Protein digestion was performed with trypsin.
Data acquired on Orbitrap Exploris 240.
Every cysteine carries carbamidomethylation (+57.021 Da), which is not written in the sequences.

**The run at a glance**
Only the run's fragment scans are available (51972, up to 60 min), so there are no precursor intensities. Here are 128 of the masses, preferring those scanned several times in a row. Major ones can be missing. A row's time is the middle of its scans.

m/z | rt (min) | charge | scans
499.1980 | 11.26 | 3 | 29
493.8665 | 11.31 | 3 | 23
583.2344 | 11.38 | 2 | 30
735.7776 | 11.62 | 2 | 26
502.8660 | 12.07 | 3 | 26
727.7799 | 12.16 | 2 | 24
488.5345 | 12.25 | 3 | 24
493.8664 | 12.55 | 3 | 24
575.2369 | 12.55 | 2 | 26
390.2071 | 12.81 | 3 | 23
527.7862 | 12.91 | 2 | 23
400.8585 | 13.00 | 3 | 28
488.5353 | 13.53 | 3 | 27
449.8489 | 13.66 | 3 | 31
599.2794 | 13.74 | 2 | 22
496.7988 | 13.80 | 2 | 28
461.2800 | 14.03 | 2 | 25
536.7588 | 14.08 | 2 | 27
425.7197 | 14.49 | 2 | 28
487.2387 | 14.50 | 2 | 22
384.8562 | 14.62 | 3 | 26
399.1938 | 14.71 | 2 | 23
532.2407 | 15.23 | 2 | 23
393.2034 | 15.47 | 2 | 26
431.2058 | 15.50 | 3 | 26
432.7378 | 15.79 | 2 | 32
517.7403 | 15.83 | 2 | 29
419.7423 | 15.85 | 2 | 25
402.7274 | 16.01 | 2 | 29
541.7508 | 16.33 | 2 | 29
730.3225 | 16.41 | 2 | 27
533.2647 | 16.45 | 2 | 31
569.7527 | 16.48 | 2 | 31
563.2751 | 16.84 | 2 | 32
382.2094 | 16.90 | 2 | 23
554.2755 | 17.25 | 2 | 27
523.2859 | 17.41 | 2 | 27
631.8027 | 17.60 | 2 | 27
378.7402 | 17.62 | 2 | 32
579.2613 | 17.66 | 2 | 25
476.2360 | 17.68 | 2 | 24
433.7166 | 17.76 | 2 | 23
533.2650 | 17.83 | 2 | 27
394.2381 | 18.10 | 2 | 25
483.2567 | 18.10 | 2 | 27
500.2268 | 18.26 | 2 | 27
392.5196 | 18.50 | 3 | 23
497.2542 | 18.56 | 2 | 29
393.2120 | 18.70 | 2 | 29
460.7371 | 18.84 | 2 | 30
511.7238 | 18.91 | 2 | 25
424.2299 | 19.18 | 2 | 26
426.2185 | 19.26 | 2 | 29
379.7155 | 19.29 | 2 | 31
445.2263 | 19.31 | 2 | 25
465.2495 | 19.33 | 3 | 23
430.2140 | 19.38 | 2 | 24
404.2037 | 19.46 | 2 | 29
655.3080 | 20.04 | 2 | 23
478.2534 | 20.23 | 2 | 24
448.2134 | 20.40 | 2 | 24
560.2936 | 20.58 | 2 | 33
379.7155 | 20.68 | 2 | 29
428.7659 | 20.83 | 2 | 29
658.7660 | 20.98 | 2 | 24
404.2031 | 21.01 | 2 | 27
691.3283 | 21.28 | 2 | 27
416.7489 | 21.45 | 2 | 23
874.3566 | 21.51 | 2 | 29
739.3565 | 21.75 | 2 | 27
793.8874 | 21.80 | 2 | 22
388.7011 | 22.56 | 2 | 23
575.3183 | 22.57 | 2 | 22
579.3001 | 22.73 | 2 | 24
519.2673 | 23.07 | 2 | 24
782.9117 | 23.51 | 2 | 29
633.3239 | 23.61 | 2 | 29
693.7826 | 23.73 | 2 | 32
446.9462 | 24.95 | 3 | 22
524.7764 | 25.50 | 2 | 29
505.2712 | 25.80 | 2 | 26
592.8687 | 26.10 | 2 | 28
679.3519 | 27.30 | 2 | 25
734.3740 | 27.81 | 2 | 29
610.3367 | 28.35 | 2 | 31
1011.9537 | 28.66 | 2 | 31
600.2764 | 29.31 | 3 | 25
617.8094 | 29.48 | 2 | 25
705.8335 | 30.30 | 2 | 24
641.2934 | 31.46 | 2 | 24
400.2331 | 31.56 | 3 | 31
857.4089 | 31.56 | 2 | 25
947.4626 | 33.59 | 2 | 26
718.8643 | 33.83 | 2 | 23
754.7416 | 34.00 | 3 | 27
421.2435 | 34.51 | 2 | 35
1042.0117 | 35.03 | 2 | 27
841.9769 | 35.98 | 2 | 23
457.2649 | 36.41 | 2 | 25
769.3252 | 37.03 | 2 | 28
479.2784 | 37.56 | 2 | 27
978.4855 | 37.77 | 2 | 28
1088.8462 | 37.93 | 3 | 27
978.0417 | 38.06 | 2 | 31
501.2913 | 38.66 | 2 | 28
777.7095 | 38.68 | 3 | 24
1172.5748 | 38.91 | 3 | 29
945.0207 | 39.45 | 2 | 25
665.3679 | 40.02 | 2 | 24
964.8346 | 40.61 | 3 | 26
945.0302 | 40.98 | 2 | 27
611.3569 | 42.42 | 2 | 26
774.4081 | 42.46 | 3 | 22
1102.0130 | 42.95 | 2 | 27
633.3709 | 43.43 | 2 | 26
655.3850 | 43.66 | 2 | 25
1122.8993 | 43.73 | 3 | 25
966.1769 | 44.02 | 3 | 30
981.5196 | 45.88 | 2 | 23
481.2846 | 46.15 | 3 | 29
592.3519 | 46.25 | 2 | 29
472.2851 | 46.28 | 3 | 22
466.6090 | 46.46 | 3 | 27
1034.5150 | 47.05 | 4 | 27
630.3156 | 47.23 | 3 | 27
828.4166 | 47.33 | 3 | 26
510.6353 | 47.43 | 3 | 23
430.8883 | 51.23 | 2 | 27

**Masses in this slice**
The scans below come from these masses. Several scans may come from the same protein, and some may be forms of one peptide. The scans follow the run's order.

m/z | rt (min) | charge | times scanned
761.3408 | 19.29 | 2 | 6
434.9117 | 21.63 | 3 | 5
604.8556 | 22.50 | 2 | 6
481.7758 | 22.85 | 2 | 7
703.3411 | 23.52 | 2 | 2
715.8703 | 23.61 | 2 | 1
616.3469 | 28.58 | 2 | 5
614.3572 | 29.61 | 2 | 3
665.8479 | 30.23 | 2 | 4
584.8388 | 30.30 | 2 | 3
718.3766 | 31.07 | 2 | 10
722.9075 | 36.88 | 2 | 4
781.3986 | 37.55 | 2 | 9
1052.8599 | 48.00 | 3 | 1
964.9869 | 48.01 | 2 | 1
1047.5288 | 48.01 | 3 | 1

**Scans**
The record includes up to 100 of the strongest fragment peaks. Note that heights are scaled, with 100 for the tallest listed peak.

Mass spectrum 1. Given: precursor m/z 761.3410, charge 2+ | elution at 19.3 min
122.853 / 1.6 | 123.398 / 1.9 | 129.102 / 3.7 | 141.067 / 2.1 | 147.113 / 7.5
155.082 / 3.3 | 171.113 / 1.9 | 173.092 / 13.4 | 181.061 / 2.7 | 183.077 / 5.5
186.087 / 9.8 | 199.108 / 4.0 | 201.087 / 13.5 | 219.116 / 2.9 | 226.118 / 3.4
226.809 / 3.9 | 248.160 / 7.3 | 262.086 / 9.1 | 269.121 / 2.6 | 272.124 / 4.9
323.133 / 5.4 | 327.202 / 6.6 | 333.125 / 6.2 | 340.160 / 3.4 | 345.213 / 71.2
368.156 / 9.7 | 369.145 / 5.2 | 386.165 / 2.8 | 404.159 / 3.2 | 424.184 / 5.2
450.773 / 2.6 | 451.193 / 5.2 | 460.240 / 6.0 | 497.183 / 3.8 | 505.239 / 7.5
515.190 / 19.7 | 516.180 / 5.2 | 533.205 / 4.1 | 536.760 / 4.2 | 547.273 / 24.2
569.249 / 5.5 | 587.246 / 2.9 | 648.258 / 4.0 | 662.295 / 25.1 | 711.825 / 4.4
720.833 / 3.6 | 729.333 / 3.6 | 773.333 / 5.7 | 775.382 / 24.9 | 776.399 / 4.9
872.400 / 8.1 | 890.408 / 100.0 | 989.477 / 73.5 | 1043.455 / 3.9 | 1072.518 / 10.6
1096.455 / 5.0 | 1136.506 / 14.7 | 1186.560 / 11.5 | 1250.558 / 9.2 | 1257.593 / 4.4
Best match: EAANM(+15.99)VDLDSDPTK
How sure: almost certain
Also possible: none
Peak labels: y1-H2O at 129.102; y1 at 147.113; internal PT-CO at 171.113; a2 at 173.092; b2-H2O at 183.077; internal AN at 186.087; internal PT at 199.108; b2 at 201.087; y2 at 248.160; internal NM(+15.99) at 262.086; b3 at 272.124; y3-H2O at 327.202; internal ANM(+15.99) at 333.125; y3 at 345.213; b4-H2O at 368.156; b4-NH3 at 369.145; b4 at 386.165; internal AANM(+15.99) at 404.159; y4 at 460.240; b5-H2O at 515.190; b5-NH3 at 516.180; b5 at 533.205; y5 at 547.273; y6 at 662.295; y7 at 775.382; y8-H2O at 872.400; y8 at 890.408; y9 at 989.477; y10-CH4SO at 1072.518; y10 at 1136.506; y11-CH4SO at 1186.560; y11 at 1250.558; y12-CH4SO at 1257.593

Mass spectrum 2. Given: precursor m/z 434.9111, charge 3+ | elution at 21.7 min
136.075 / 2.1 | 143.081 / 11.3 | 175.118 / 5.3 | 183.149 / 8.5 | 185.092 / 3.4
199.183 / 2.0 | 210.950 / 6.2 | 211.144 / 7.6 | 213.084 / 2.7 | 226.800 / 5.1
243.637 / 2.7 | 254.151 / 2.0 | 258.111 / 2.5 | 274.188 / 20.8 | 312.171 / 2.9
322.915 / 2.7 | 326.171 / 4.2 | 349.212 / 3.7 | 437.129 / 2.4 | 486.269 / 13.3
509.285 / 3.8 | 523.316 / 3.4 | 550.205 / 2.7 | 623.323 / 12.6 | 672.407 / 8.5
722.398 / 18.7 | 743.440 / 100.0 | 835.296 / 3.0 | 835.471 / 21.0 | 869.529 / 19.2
Best match: AADPIIVHPDVR
How sure: almost certain
Also possible: none
Peak labels: b2 at 143.081; y1 at 175.118; y4++ at 243.637; b3 at 258.111; y2 at 274.188; y5++ at 312.171; internal DPI at 326.171; y9+++ at 349.212; y4 at 486.269; y9++ at 523.316; y5 at 623.323; y6 at 722.398; y7 at 835.471

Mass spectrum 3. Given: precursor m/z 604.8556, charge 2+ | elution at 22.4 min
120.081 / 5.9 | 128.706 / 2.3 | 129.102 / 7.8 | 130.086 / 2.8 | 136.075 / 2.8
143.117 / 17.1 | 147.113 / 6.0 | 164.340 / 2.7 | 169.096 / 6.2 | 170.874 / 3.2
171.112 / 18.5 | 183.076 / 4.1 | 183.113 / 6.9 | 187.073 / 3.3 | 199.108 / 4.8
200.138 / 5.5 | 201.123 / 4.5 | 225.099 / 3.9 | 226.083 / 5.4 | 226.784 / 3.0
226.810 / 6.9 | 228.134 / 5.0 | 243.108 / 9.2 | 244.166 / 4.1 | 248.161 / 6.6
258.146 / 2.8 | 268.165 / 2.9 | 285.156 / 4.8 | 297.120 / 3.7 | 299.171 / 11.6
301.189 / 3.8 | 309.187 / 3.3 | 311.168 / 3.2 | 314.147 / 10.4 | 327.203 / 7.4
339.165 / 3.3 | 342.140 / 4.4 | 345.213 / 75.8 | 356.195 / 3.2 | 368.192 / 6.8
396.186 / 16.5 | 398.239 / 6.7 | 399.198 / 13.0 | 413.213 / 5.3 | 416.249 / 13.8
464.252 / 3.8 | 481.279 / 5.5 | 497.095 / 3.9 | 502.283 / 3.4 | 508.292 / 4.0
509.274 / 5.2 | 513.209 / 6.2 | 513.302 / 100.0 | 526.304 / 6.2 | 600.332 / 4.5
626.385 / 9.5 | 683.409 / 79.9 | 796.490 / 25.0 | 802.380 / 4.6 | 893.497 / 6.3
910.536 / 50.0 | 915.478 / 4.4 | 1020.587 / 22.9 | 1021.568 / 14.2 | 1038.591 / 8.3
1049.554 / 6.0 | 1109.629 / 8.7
Best match: VAQNLGLPAPTK
How sure: almost certain
Also possible: none
Peak labels: y1-H2O at 129.102; y1-NH3 at 130.086; a2 at 143.117; y1 at 147.113; internal PA at 169.096; b2 at 171.112; internal PT at 199.108; internal NL-CO at 200.138; internal NL at 228.134; internal QN at 243.108; y2 at 248.161; internal GLP at 268.165; internal NLG at 285.156; b3 at 299.171; internal AQN at 314.147; y3-H2O at 327.203; y3 at 345.213; internal QNL at 356.195; b4-NH3 at 396.186; y4-H2O at 398.239; b4 at 413.213; y4 at 416.249; b5-H2O at 508.292; b5-NH3 at 509.274; y5 at 513.302; b5 at 526.304; y6 at 626.385; y7 at 683.409; y8 at 796.490; y9 at 910.536; y10-H2O at 1020.587; y10-NH3 at 1021.568; y10 at 1038.591; y11 at 1109.629

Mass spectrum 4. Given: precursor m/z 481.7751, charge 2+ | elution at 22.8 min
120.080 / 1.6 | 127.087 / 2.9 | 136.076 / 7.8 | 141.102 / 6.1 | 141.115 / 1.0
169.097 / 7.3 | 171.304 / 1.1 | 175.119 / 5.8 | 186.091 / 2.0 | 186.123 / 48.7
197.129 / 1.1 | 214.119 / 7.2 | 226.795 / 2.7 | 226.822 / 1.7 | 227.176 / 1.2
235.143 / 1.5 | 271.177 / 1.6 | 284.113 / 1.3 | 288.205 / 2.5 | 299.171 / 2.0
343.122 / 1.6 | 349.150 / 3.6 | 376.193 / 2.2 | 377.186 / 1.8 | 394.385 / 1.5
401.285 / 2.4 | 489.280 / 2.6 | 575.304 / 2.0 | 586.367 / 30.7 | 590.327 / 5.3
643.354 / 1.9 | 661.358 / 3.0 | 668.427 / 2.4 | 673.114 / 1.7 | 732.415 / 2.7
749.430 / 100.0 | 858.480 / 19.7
Best match: NVYGQILR
How sure: almost certain
Also possible: none
Peak labels: immonium Y at 136.076; y1 at 175.119; a2 at 186.123; b2 at 214.119; internal IL at 227.176; y2-NH3 at 271.177; y2 at 288.205; internal GQI at 299.171; internal YGQ at 349.150; b3 at 377.186; y3 at 401.285; y5 at 586.367; y6 at 749.430

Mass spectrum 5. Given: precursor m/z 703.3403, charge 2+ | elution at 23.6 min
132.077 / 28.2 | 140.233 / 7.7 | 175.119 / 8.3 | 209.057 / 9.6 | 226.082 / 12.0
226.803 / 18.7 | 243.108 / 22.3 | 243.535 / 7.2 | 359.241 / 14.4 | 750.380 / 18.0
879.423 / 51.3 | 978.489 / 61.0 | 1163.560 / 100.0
Best match: NQGQVEEFDAIR
How sure: almost certain
Also possible: none
Peak labels: y1 at 175.119; b2-NH3 at 226.082; b2 at 243.108; y3 at 359.241; y6 at 750.380; y7 at 879.423; y8 at 978.489

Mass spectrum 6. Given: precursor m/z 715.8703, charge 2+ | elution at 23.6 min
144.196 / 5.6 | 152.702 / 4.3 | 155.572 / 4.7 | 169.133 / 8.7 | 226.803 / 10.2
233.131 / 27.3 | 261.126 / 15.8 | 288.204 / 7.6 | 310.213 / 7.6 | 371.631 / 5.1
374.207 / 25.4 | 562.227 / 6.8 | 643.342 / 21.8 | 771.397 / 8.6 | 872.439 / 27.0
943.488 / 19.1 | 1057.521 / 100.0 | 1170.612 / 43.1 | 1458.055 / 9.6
Best match: M(+15.99)LINATQPEELR
How sure: almost certain
Also possible: none
Peak labels: a2 at 233.131; b2 at 261.126; y2 at 288.204; b3-CH4SO at 310.213; b3 at 374.207; y5 at 643.342; y6 at 771.397; y7 at 872.439; y8 at 943.488; y9 at 1057.521; y10 at 1170.612

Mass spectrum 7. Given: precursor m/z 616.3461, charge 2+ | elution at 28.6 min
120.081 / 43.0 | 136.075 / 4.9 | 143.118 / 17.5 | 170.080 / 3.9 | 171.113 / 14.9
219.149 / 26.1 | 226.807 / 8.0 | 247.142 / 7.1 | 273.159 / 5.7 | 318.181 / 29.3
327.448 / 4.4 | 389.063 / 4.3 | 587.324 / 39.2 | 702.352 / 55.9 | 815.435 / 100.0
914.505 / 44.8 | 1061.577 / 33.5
Best match: AVFVLDGQNLR
How sure: almost certain
Also possible: none
Peak labels: immonium F at 120.081; a2 at 143.118; b2 at 171.113; internal VF-CO at 219.149; internal VF at 247.142; b3 at 318.181; y5 at 587.324; y6 at 702.352; y7 at 815.435; y8 at 914.505; y9 at 1061.577

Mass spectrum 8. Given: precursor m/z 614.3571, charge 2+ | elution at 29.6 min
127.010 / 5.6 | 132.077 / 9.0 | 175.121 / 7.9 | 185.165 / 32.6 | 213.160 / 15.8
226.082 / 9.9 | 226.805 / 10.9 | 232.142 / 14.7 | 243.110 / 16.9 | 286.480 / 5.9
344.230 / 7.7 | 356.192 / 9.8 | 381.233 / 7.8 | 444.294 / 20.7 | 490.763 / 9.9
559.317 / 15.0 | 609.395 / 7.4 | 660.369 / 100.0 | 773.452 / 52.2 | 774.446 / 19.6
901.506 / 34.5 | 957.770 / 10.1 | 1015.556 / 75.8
Best match: VLNQITDLVGR
How sure: almost certain
Also possible: none
Peak labels: y1 at 175.121; a2 at 185.165; b2 at 213.160; y2 at 232.142; internal NQ at 243.110; internal LNQ at 356.192; y4 at 444.294; y5 at 559.317; y6 at 660.369; y7 at 773.452; y8 at 901.506; y9 at 1015.556

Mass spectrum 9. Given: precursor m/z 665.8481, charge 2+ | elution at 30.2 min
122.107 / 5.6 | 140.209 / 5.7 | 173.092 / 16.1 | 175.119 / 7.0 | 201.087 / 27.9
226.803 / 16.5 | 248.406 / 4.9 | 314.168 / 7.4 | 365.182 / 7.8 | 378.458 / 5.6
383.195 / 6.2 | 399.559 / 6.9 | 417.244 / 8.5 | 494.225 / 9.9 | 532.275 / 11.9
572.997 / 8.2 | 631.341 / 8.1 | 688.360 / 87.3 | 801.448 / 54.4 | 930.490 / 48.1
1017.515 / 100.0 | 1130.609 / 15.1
Best match: EALSELGVDLER
How sure: almost certain
Also possible: none
Peak labels: a2 at 173.092; y1 at 175.119; b2 at 201.087; b3 at 314.168; b4-H2O at 383.195; y3 at 417.244; y4 at 532.275; y5 at 631.341; y6 at 688.360; y7 at 801.448; y8 at 930.490; y9 at 1017.515; y10 at 1130.609

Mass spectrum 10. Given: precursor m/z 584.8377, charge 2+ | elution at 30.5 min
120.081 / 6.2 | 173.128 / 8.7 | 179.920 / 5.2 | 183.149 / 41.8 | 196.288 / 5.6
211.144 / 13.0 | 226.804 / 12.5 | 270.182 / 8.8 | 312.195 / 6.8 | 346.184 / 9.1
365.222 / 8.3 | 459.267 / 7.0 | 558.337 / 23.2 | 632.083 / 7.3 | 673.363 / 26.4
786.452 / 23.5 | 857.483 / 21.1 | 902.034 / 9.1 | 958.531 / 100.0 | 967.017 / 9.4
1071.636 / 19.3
Best match: PLTAIDVLGGGR
How sure: almost certain
Also possible: none
Peak labels: a2 at 183.149; b2 at 211.144; internal VLG at 270.182; b3 at 312.195; y4 at 346.184; b4-H2O at 365.222; y5 at 459.267; y6 at 558.337; y7 at 673.363; y8 at 786.452; y9 at 857.483; y10 at 958.531

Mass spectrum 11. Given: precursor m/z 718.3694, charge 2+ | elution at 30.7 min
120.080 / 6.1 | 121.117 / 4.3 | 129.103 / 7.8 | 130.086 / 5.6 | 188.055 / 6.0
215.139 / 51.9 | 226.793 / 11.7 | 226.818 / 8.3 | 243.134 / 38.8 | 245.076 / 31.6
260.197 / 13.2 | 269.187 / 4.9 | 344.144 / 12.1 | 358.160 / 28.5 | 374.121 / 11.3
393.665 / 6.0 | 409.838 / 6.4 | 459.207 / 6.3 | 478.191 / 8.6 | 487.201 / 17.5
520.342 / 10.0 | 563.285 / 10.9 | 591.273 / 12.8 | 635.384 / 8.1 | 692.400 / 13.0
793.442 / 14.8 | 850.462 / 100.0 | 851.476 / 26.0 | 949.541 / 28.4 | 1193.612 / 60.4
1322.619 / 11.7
Best match: LEDEVGTGDFILK
How sure: almost certain
Also possible: none
Peak labels: immonium F at 120.080; y1-H2O at 129.103; y1-NH3 at 130.086; a2 at 215.139; b2 at 243.134; internal ED at 245.076; y2 at 260.197; internal DEV at 344.144; b3 at 358.160; internal EDE at 374.121; a4 at 459.207; b4 at 487.201; y4 at 520.342; y5 at 635.384; y6 at 692.400; y7 at 793.442; y8 at 850.462; y9 at 949.541; y11 at 1193.612

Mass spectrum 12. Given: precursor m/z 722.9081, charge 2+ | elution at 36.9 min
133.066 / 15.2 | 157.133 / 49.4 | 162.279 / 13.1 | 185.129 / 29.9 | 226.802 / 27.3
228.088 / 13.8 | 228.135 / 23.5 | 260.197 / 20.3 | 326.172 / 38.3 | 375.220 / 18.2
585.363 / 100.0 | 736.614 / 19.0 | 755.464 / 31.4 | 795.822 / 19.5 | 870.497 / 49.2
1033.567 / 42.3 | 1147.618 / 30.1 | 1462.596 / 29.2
Best match: ALLNYDGLPLDIK
How sure: almost certain
Also possible: none
Peak labels: a2 at 157.133; b2 at 185.129; internal LN at 228.135; y2 at 260.197; internal PLD at 326.172; y3 at 375.220; y5 at 585.363; y7 at 755.464; y8 at 870.497; y9 at 1033.567; y10 at 1147.618

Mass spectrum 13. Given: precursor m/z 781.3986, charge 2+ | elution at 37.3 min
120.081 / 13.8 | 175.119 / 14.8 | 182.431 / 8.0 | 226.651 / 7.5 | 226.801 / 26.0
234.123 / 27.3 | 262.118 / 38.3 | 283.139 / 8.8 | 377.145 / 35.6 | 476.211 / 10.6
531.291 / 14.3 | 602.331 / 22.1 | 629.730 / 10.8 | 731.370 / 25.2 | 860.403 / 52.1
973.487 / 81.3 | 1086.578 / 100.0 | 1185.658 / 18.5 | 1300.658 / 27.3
Best match: NFDVLIEEAGLADR
How sure: almost certain
Also possible: none
Peak labels: immonium F at 120.081; y1 at 175.119; a2 at 234.123; b2 at 262.118; b3 at 377.145; b4 at 476.211; y5 at 531.291; y6 at 602.331; y7 at 731.370; y8 at 860.403; y9 at 973.487; y10 at 1086.578; y11 at 1185.658; y12 at 1300.658

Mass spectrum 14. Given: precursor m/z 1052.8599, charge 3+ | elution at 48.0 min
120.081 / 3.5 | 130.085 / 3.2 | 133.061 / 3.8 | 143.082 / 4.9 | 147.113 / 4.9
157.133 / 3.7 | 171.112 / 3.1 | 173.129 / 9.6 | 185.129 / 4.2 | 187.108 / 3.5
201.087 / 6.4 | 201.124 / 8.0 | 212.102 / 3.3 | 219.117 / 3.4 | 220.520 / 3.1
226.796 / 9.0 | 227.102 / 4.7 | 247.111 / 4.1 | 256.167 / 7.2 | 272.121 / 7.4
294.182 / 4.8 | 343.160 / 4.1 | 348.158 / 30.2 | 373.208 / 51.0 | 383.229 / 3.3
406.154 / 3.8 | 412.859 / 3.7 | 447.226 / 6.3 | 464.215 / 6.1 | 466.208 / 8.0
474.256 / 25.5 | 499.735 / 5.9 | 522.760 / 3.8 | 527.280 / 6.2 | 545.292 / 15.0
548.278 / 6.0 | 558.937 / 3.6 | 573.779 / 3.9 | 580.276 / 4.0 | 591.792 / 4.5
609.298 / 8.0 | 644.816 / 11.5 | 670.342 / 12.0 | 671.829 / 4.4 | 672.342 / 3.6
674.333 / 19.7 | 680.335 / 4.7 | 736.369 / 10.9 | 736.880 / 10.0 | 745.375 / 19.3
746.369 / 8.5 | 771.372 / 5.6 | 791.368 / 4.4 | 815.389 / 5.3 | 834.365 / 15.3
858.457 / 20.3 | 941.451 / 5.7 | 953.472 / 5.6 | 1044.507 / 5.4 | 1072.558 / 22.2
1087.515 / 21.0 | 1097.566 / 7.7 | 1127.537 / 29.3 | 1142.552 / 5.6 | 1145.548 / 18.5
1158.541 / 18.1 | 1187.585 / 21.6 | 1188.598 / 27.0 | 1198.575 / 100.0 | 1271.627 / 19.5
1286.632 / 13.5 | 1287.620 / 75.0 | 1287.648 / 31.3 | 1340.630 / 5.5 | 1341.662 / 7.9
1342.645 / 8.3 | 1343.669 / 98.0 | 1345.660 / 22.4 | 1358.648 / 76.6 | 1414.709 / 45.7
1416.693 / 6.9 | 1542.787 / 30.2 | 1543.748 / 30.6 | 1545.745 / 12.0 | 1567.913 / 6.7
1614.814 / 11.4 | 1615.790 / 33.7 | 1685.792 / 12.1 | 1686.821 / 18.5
Best match: TVM(+15.99)VTGDNPLTAAAIAAEAGVDDVLAEATPEK
How sure: almost certain
Also possible: none
Peak labels: y1-NH3 at 130.085; internal AA at 143.082; y1 at 147.113; internal AI-CO at 157.133; a2 at 173.129; internal AI at 185.129; y3++ at 187.108; internal AE at 201.087; b2 at 201.124; internal NP at 212.102; internal VM(+15.99)-CO at 219.117; internal PE at 227.102; internal VM(+15.99) at 247.111; internal AAI at 256.167; internal AAEA at 343.160; b3 at 348.158; y3 at 373.208; b4-CH4SO at 383.229; b4 at 447.226; y4 at 474.256; y5-H2O at 527.280; y5 at 545.292; b5 at 548.278; y13++ at 672.342; y6 at 674.333; y7 at 745.375; b8 at 834.365; y8 at 858.457; b10 at 1044.507; y10 at 1072.558; b11-H2O at 1127.537; b11 at 1145.548; y11 at 1187.585; y11 13C at 1188.598; b12-H2O at 1198.575; y12 at 1286.632; b13 at 1287.620; b14-H2O at 1340.630; y13 at 1343.669; b14 at 1358.648; y14 at 1414.709; b16 at 1542.787; y15 at 1543.748; y16 at 1614.814; y17 at 1685.792

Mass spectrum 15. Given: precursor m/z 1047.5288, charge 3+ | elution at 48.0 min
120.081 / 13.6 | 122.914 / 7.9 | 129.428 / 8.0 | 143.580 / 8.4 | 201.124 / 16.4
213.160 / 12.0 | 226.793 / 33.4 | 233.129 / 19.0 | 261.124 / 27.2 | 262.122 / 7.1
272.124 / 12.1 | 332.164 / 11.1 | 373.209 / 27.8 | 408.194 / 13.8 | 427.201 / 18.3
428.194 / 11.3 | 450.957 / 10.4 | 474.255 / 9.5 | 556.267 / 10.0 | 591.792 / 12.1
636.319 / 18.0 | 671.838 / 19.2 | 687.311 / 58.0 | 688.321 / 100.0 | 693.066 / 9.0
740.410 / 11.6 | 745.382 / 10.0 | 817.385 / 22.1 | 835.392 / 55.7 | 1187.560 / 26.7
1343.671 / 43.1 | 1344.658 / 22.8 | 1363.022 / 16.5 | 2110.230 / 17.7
Compared with scan 14, the neutral mass is about 15.99 Da lighter. The peaks in common include that scan's b2, y3, y4 and y13. Moved by the same mass: scan 14's b3 to 332.164.
Best match: TVMVTGDNPLTAAAIAAEAGVDDVLAEATPEK
How sure: about even
Also possible: none
Peak labels: b2 at 201.124; internal AAE at 272.124; b3 at 332.164; y3 at 373.209; y4 at 474.255; y13 at 1343.671

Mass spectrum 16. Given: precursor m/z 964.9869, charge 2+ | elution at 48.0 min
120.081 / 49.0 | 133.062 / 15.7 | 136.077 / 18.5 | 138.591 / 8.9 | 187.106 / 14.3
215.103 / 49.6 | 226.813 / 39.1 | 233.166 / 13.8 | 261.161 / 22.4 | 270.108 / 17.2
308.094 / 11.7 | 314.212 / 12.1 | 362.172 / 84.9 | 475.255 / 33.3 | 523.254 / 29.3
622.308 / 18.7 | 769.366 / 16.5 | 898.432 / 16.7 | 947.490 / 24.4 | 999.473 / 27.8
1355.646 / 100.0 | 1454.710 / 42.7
Best match: DVFIVGADITEFVDNFK
How sure: almost certain
Also possible: none
Peak labels: immonium F at 120.081; a2 at 187.106; b2 at 215.103; internal FI-CO at 233.166; internal FI at 261.161; b3 at 362.172; b4 at 475.255; y4 at 523.254; y7 at 898.432; y8 at 999.473; y12 at 1355.646; y13 at 1454.710

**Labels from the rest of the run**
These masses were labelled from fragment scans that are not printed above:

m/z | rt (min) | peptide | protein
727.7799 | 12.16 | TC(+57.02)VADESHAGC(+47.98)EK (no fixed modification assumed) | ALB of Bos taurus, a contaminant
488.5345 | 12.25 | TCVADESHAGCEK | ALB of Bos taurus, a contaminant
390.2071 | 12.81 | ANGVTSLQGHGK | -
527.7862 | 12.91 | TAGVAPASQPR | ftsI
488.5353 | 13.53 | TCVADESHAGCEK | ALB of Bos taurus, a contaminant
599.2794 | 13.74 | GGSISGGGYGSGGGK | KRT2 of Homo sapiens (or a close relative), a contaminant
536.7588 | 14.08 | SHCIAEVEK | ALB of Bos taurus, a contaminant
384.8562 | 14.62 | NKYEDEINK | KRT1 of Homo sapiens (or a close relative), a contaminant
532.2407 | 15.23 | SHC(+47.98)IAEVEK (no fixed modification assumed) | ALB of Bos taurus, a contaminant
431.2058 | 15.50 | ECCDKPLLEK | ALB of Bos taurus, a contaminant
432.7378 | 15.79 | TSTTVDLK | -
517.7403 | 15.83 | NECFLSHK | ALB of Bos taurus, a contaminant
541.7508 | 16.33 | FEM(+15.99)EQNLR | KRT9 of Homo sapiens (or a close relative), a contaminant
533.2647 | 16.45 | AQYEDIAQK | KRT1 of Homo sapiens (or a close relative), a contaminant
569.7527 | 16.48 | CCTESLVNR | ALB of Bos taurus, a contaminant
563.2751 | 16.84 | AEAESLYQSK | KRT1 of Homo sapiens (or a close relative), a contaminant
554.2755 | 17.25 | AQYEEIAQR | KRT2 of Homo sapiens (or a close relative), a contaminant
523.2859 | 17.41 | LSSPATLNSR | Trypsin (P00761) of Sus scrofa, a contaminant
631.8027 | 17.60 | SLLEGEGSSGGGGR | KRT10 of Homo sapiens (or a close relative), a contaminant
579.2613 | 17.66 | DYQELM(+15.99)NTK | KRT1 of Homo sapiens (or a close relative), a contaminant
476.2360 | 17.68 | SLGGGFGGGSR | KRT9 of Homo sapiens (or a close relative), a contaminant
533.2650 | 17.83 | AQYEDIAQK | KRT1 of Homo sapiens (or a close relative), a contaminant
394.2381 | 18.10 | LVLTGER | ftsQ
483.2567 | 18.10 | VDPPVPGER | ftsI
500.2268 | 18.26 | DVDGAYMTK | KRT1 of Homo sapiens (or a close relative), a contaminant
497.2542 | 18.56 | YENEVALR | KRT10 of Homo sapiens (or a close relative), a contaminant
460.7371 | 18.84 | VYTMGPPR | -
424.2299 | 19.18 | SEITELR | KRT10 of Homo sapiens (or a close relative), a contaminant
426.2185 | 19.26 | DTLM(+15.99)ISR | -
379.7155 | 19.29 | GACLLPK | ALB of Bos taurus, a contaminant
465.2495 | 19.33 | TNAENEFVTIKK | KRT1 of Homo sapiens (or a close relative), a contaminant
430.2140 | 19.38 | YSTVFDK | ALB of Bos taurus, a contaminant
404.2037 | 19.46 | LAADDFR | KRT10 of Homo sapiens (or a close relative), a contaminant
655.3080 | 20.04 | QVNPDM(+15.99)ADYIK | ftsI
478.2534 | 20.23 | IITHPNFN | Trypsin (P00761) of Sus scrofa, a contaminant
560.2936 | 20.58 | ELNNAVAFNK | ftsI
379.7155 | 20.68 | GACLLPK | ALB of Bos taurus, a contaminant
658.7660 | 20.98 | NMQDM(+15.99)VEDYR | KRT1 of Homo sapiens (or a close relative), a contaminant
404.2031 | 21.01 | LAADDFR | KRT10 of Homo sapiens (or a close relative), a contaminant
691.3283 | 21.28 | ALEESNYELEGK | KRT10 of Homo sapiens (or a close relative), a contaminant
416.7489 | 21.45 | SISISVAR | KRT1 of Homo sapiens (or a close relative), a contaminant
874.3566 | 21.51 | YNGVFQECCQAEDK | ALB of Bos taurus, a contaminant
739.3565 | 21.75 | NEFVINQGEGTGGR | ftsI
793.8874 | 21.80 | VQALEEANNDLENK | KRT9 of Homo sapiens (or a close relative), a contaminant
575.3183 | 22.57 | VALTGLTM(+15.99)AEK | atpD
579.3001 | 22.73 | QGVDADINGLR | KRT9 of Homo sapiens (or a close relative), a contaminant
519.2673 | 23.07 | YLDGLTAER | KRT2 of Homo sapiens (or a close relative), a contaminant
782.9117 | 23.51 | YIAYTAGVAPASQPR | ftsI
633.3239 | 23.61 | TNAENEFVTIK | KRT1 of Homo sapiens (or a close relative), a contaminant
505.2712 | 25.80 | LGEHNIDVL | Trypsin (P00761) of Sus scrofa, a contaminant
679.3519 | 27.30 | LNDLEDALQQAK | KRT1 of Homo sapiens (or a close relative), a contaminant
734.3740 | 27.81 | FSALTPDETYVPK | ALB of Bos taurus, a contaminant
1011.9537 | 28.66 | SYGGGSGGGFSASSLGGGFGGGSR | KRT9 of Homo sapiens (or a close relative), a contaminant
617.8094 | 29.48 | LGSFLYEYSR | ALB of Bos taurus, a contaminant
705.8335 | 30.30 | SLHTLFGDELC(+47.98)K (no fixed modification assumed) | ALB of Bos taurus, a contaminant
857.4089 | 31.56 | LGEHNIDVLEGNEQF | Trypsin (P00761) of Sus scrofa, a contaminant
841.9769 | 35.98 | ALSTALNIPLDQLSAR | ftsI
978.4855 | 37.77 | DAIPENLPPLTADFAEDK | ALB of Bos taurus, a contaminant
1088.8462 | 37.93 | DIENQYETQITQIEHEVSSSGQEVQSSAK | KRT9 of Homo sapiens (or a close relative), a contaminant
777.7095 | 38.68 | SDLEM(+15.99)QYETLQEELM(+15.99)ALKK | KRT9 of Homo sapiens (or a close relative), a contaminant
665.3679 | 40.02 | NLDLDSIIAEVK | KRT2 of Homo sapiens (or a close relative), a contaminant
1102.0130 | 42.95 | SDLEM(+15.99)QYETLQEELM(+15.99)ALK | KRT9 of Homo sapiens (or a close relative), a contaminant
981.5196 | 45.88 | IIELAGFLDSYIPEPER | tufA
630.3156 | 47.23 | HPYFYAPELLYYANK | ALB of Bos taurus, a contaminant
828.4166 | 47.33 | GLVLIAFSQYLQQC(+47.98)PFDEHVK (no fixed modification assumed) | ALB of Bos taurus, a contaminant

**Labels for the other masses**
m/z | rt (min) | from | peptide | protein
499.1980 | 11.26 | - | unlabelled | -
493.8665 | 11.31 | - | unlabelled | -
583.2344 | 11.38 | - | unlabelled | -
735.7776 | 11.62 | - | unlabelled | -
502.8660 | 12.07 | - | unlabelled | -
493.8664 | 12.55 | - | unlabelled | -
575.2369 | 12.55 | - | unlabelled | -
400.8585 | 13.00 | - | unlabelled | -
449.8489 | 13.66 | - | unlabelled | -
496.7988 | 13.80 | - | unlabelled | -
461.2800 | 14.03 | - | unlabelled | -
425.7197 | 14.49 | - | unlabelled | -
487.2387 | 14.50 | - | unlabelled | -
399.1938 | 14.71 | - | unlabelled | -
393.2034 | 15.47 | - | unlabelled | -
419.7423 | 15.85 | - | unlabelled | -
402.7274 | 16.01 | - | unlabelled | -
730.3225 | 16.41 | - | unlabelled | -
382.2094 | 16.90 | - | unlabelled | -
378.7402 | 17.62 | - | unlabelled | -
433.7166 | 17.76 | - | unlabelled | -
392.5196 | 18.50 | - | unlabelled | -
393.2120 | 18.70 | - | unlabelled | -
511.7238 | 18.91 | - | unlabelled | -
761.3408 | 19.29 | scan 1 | EAANM(+15.99)VDLDSDPTK | -
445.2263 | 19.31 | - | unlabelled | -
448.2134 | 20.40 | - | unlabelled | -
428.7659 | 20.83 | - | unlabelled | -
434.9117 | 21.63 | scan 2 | AADPIIVHPDVR | -
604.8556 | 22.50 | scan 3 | VAQNLGLPAPTK | -
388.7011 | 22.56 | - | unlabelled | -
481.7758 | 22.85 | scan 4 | NVYGQILR | -
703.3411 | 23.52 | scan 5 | NQGQVEEFDAIR | -
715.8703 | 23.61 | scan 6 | M(+15.99)LINATQPEELR | -
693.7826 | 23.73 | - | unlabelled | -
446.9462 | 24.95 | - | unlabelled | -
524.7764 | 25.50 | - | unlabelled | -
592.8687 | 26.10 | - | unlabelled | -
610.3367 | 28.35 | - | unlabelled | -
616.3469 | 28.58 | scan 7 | AVFVLDGQNLR | -
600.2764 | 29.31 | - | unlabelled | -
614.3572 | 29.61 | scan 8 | VLNQITDLVGR | -
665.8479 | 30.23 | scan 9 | EALSELGVDLER | -
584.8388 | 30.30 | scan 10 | PLTAIDVLGGGR | -
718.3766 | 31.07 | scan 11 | LEDEVGTGDFILK | -
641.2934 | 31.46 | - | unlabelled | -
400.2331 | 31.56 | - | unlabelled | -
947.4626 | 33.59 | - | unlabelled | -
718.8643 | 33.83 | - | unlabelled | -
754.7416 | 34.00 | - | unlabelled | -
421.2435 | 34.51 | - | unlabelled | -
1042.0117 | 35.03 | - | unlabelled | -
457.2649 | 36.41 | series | probably a PEG-type polymer or detergent, one of a series 44.026 Da apart in neutral mass | -
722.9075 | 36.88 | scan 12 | ALLNYDGLPLDIK | -
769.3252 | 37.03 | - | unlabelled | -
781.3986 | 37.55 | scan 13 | NFDVLIEEAGLADR | -
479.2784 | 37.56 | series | probably a PEG-type polymer or detergent, one of a series 44.026 Da apart in neutral mass | -
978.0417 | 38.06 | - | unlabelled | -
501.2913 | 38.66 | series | probably a PEG-type polymer or detergent, one of a series 44.026 Da apart in neutral mass | -
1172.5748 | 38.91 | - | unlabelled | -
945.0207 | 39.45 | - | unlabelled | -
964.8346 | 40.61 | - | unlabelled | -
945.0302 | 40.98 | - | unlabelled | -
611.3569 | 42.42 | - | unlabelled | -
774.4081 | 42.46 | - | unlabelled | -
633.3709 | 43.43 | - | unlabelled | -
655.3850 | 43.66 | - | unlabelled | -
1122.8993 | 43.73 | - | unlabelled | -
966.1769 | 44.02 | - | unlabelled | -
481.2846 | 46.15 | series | probably a PEG-type polymer or detergent, one of a series 44.026 Da apart in neutral mass | -
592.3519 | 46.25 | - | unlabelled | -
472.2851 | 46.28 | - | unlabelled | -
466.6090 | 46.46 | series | probably a PEG-type polymer or detergent, one of a series 44.026 Da apart in neutral mass | -
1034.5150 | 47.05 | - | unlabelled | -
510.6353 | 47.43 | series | probably a PEG-type polymer or detergent, one of a series 44.026 Da apart in neutral mass | -
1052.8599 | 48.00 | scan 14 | TVM(+15.99)VTGDNPLTAAAIAAEAGVDDVLAEATPEK | -
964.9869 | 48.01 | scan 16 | DVFIVGADITEFVDNFK | -
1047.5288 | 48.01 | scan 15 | TVMVTGDNPLTAAAIAAEAGVDDVLAEATPEK (uncertain) | -
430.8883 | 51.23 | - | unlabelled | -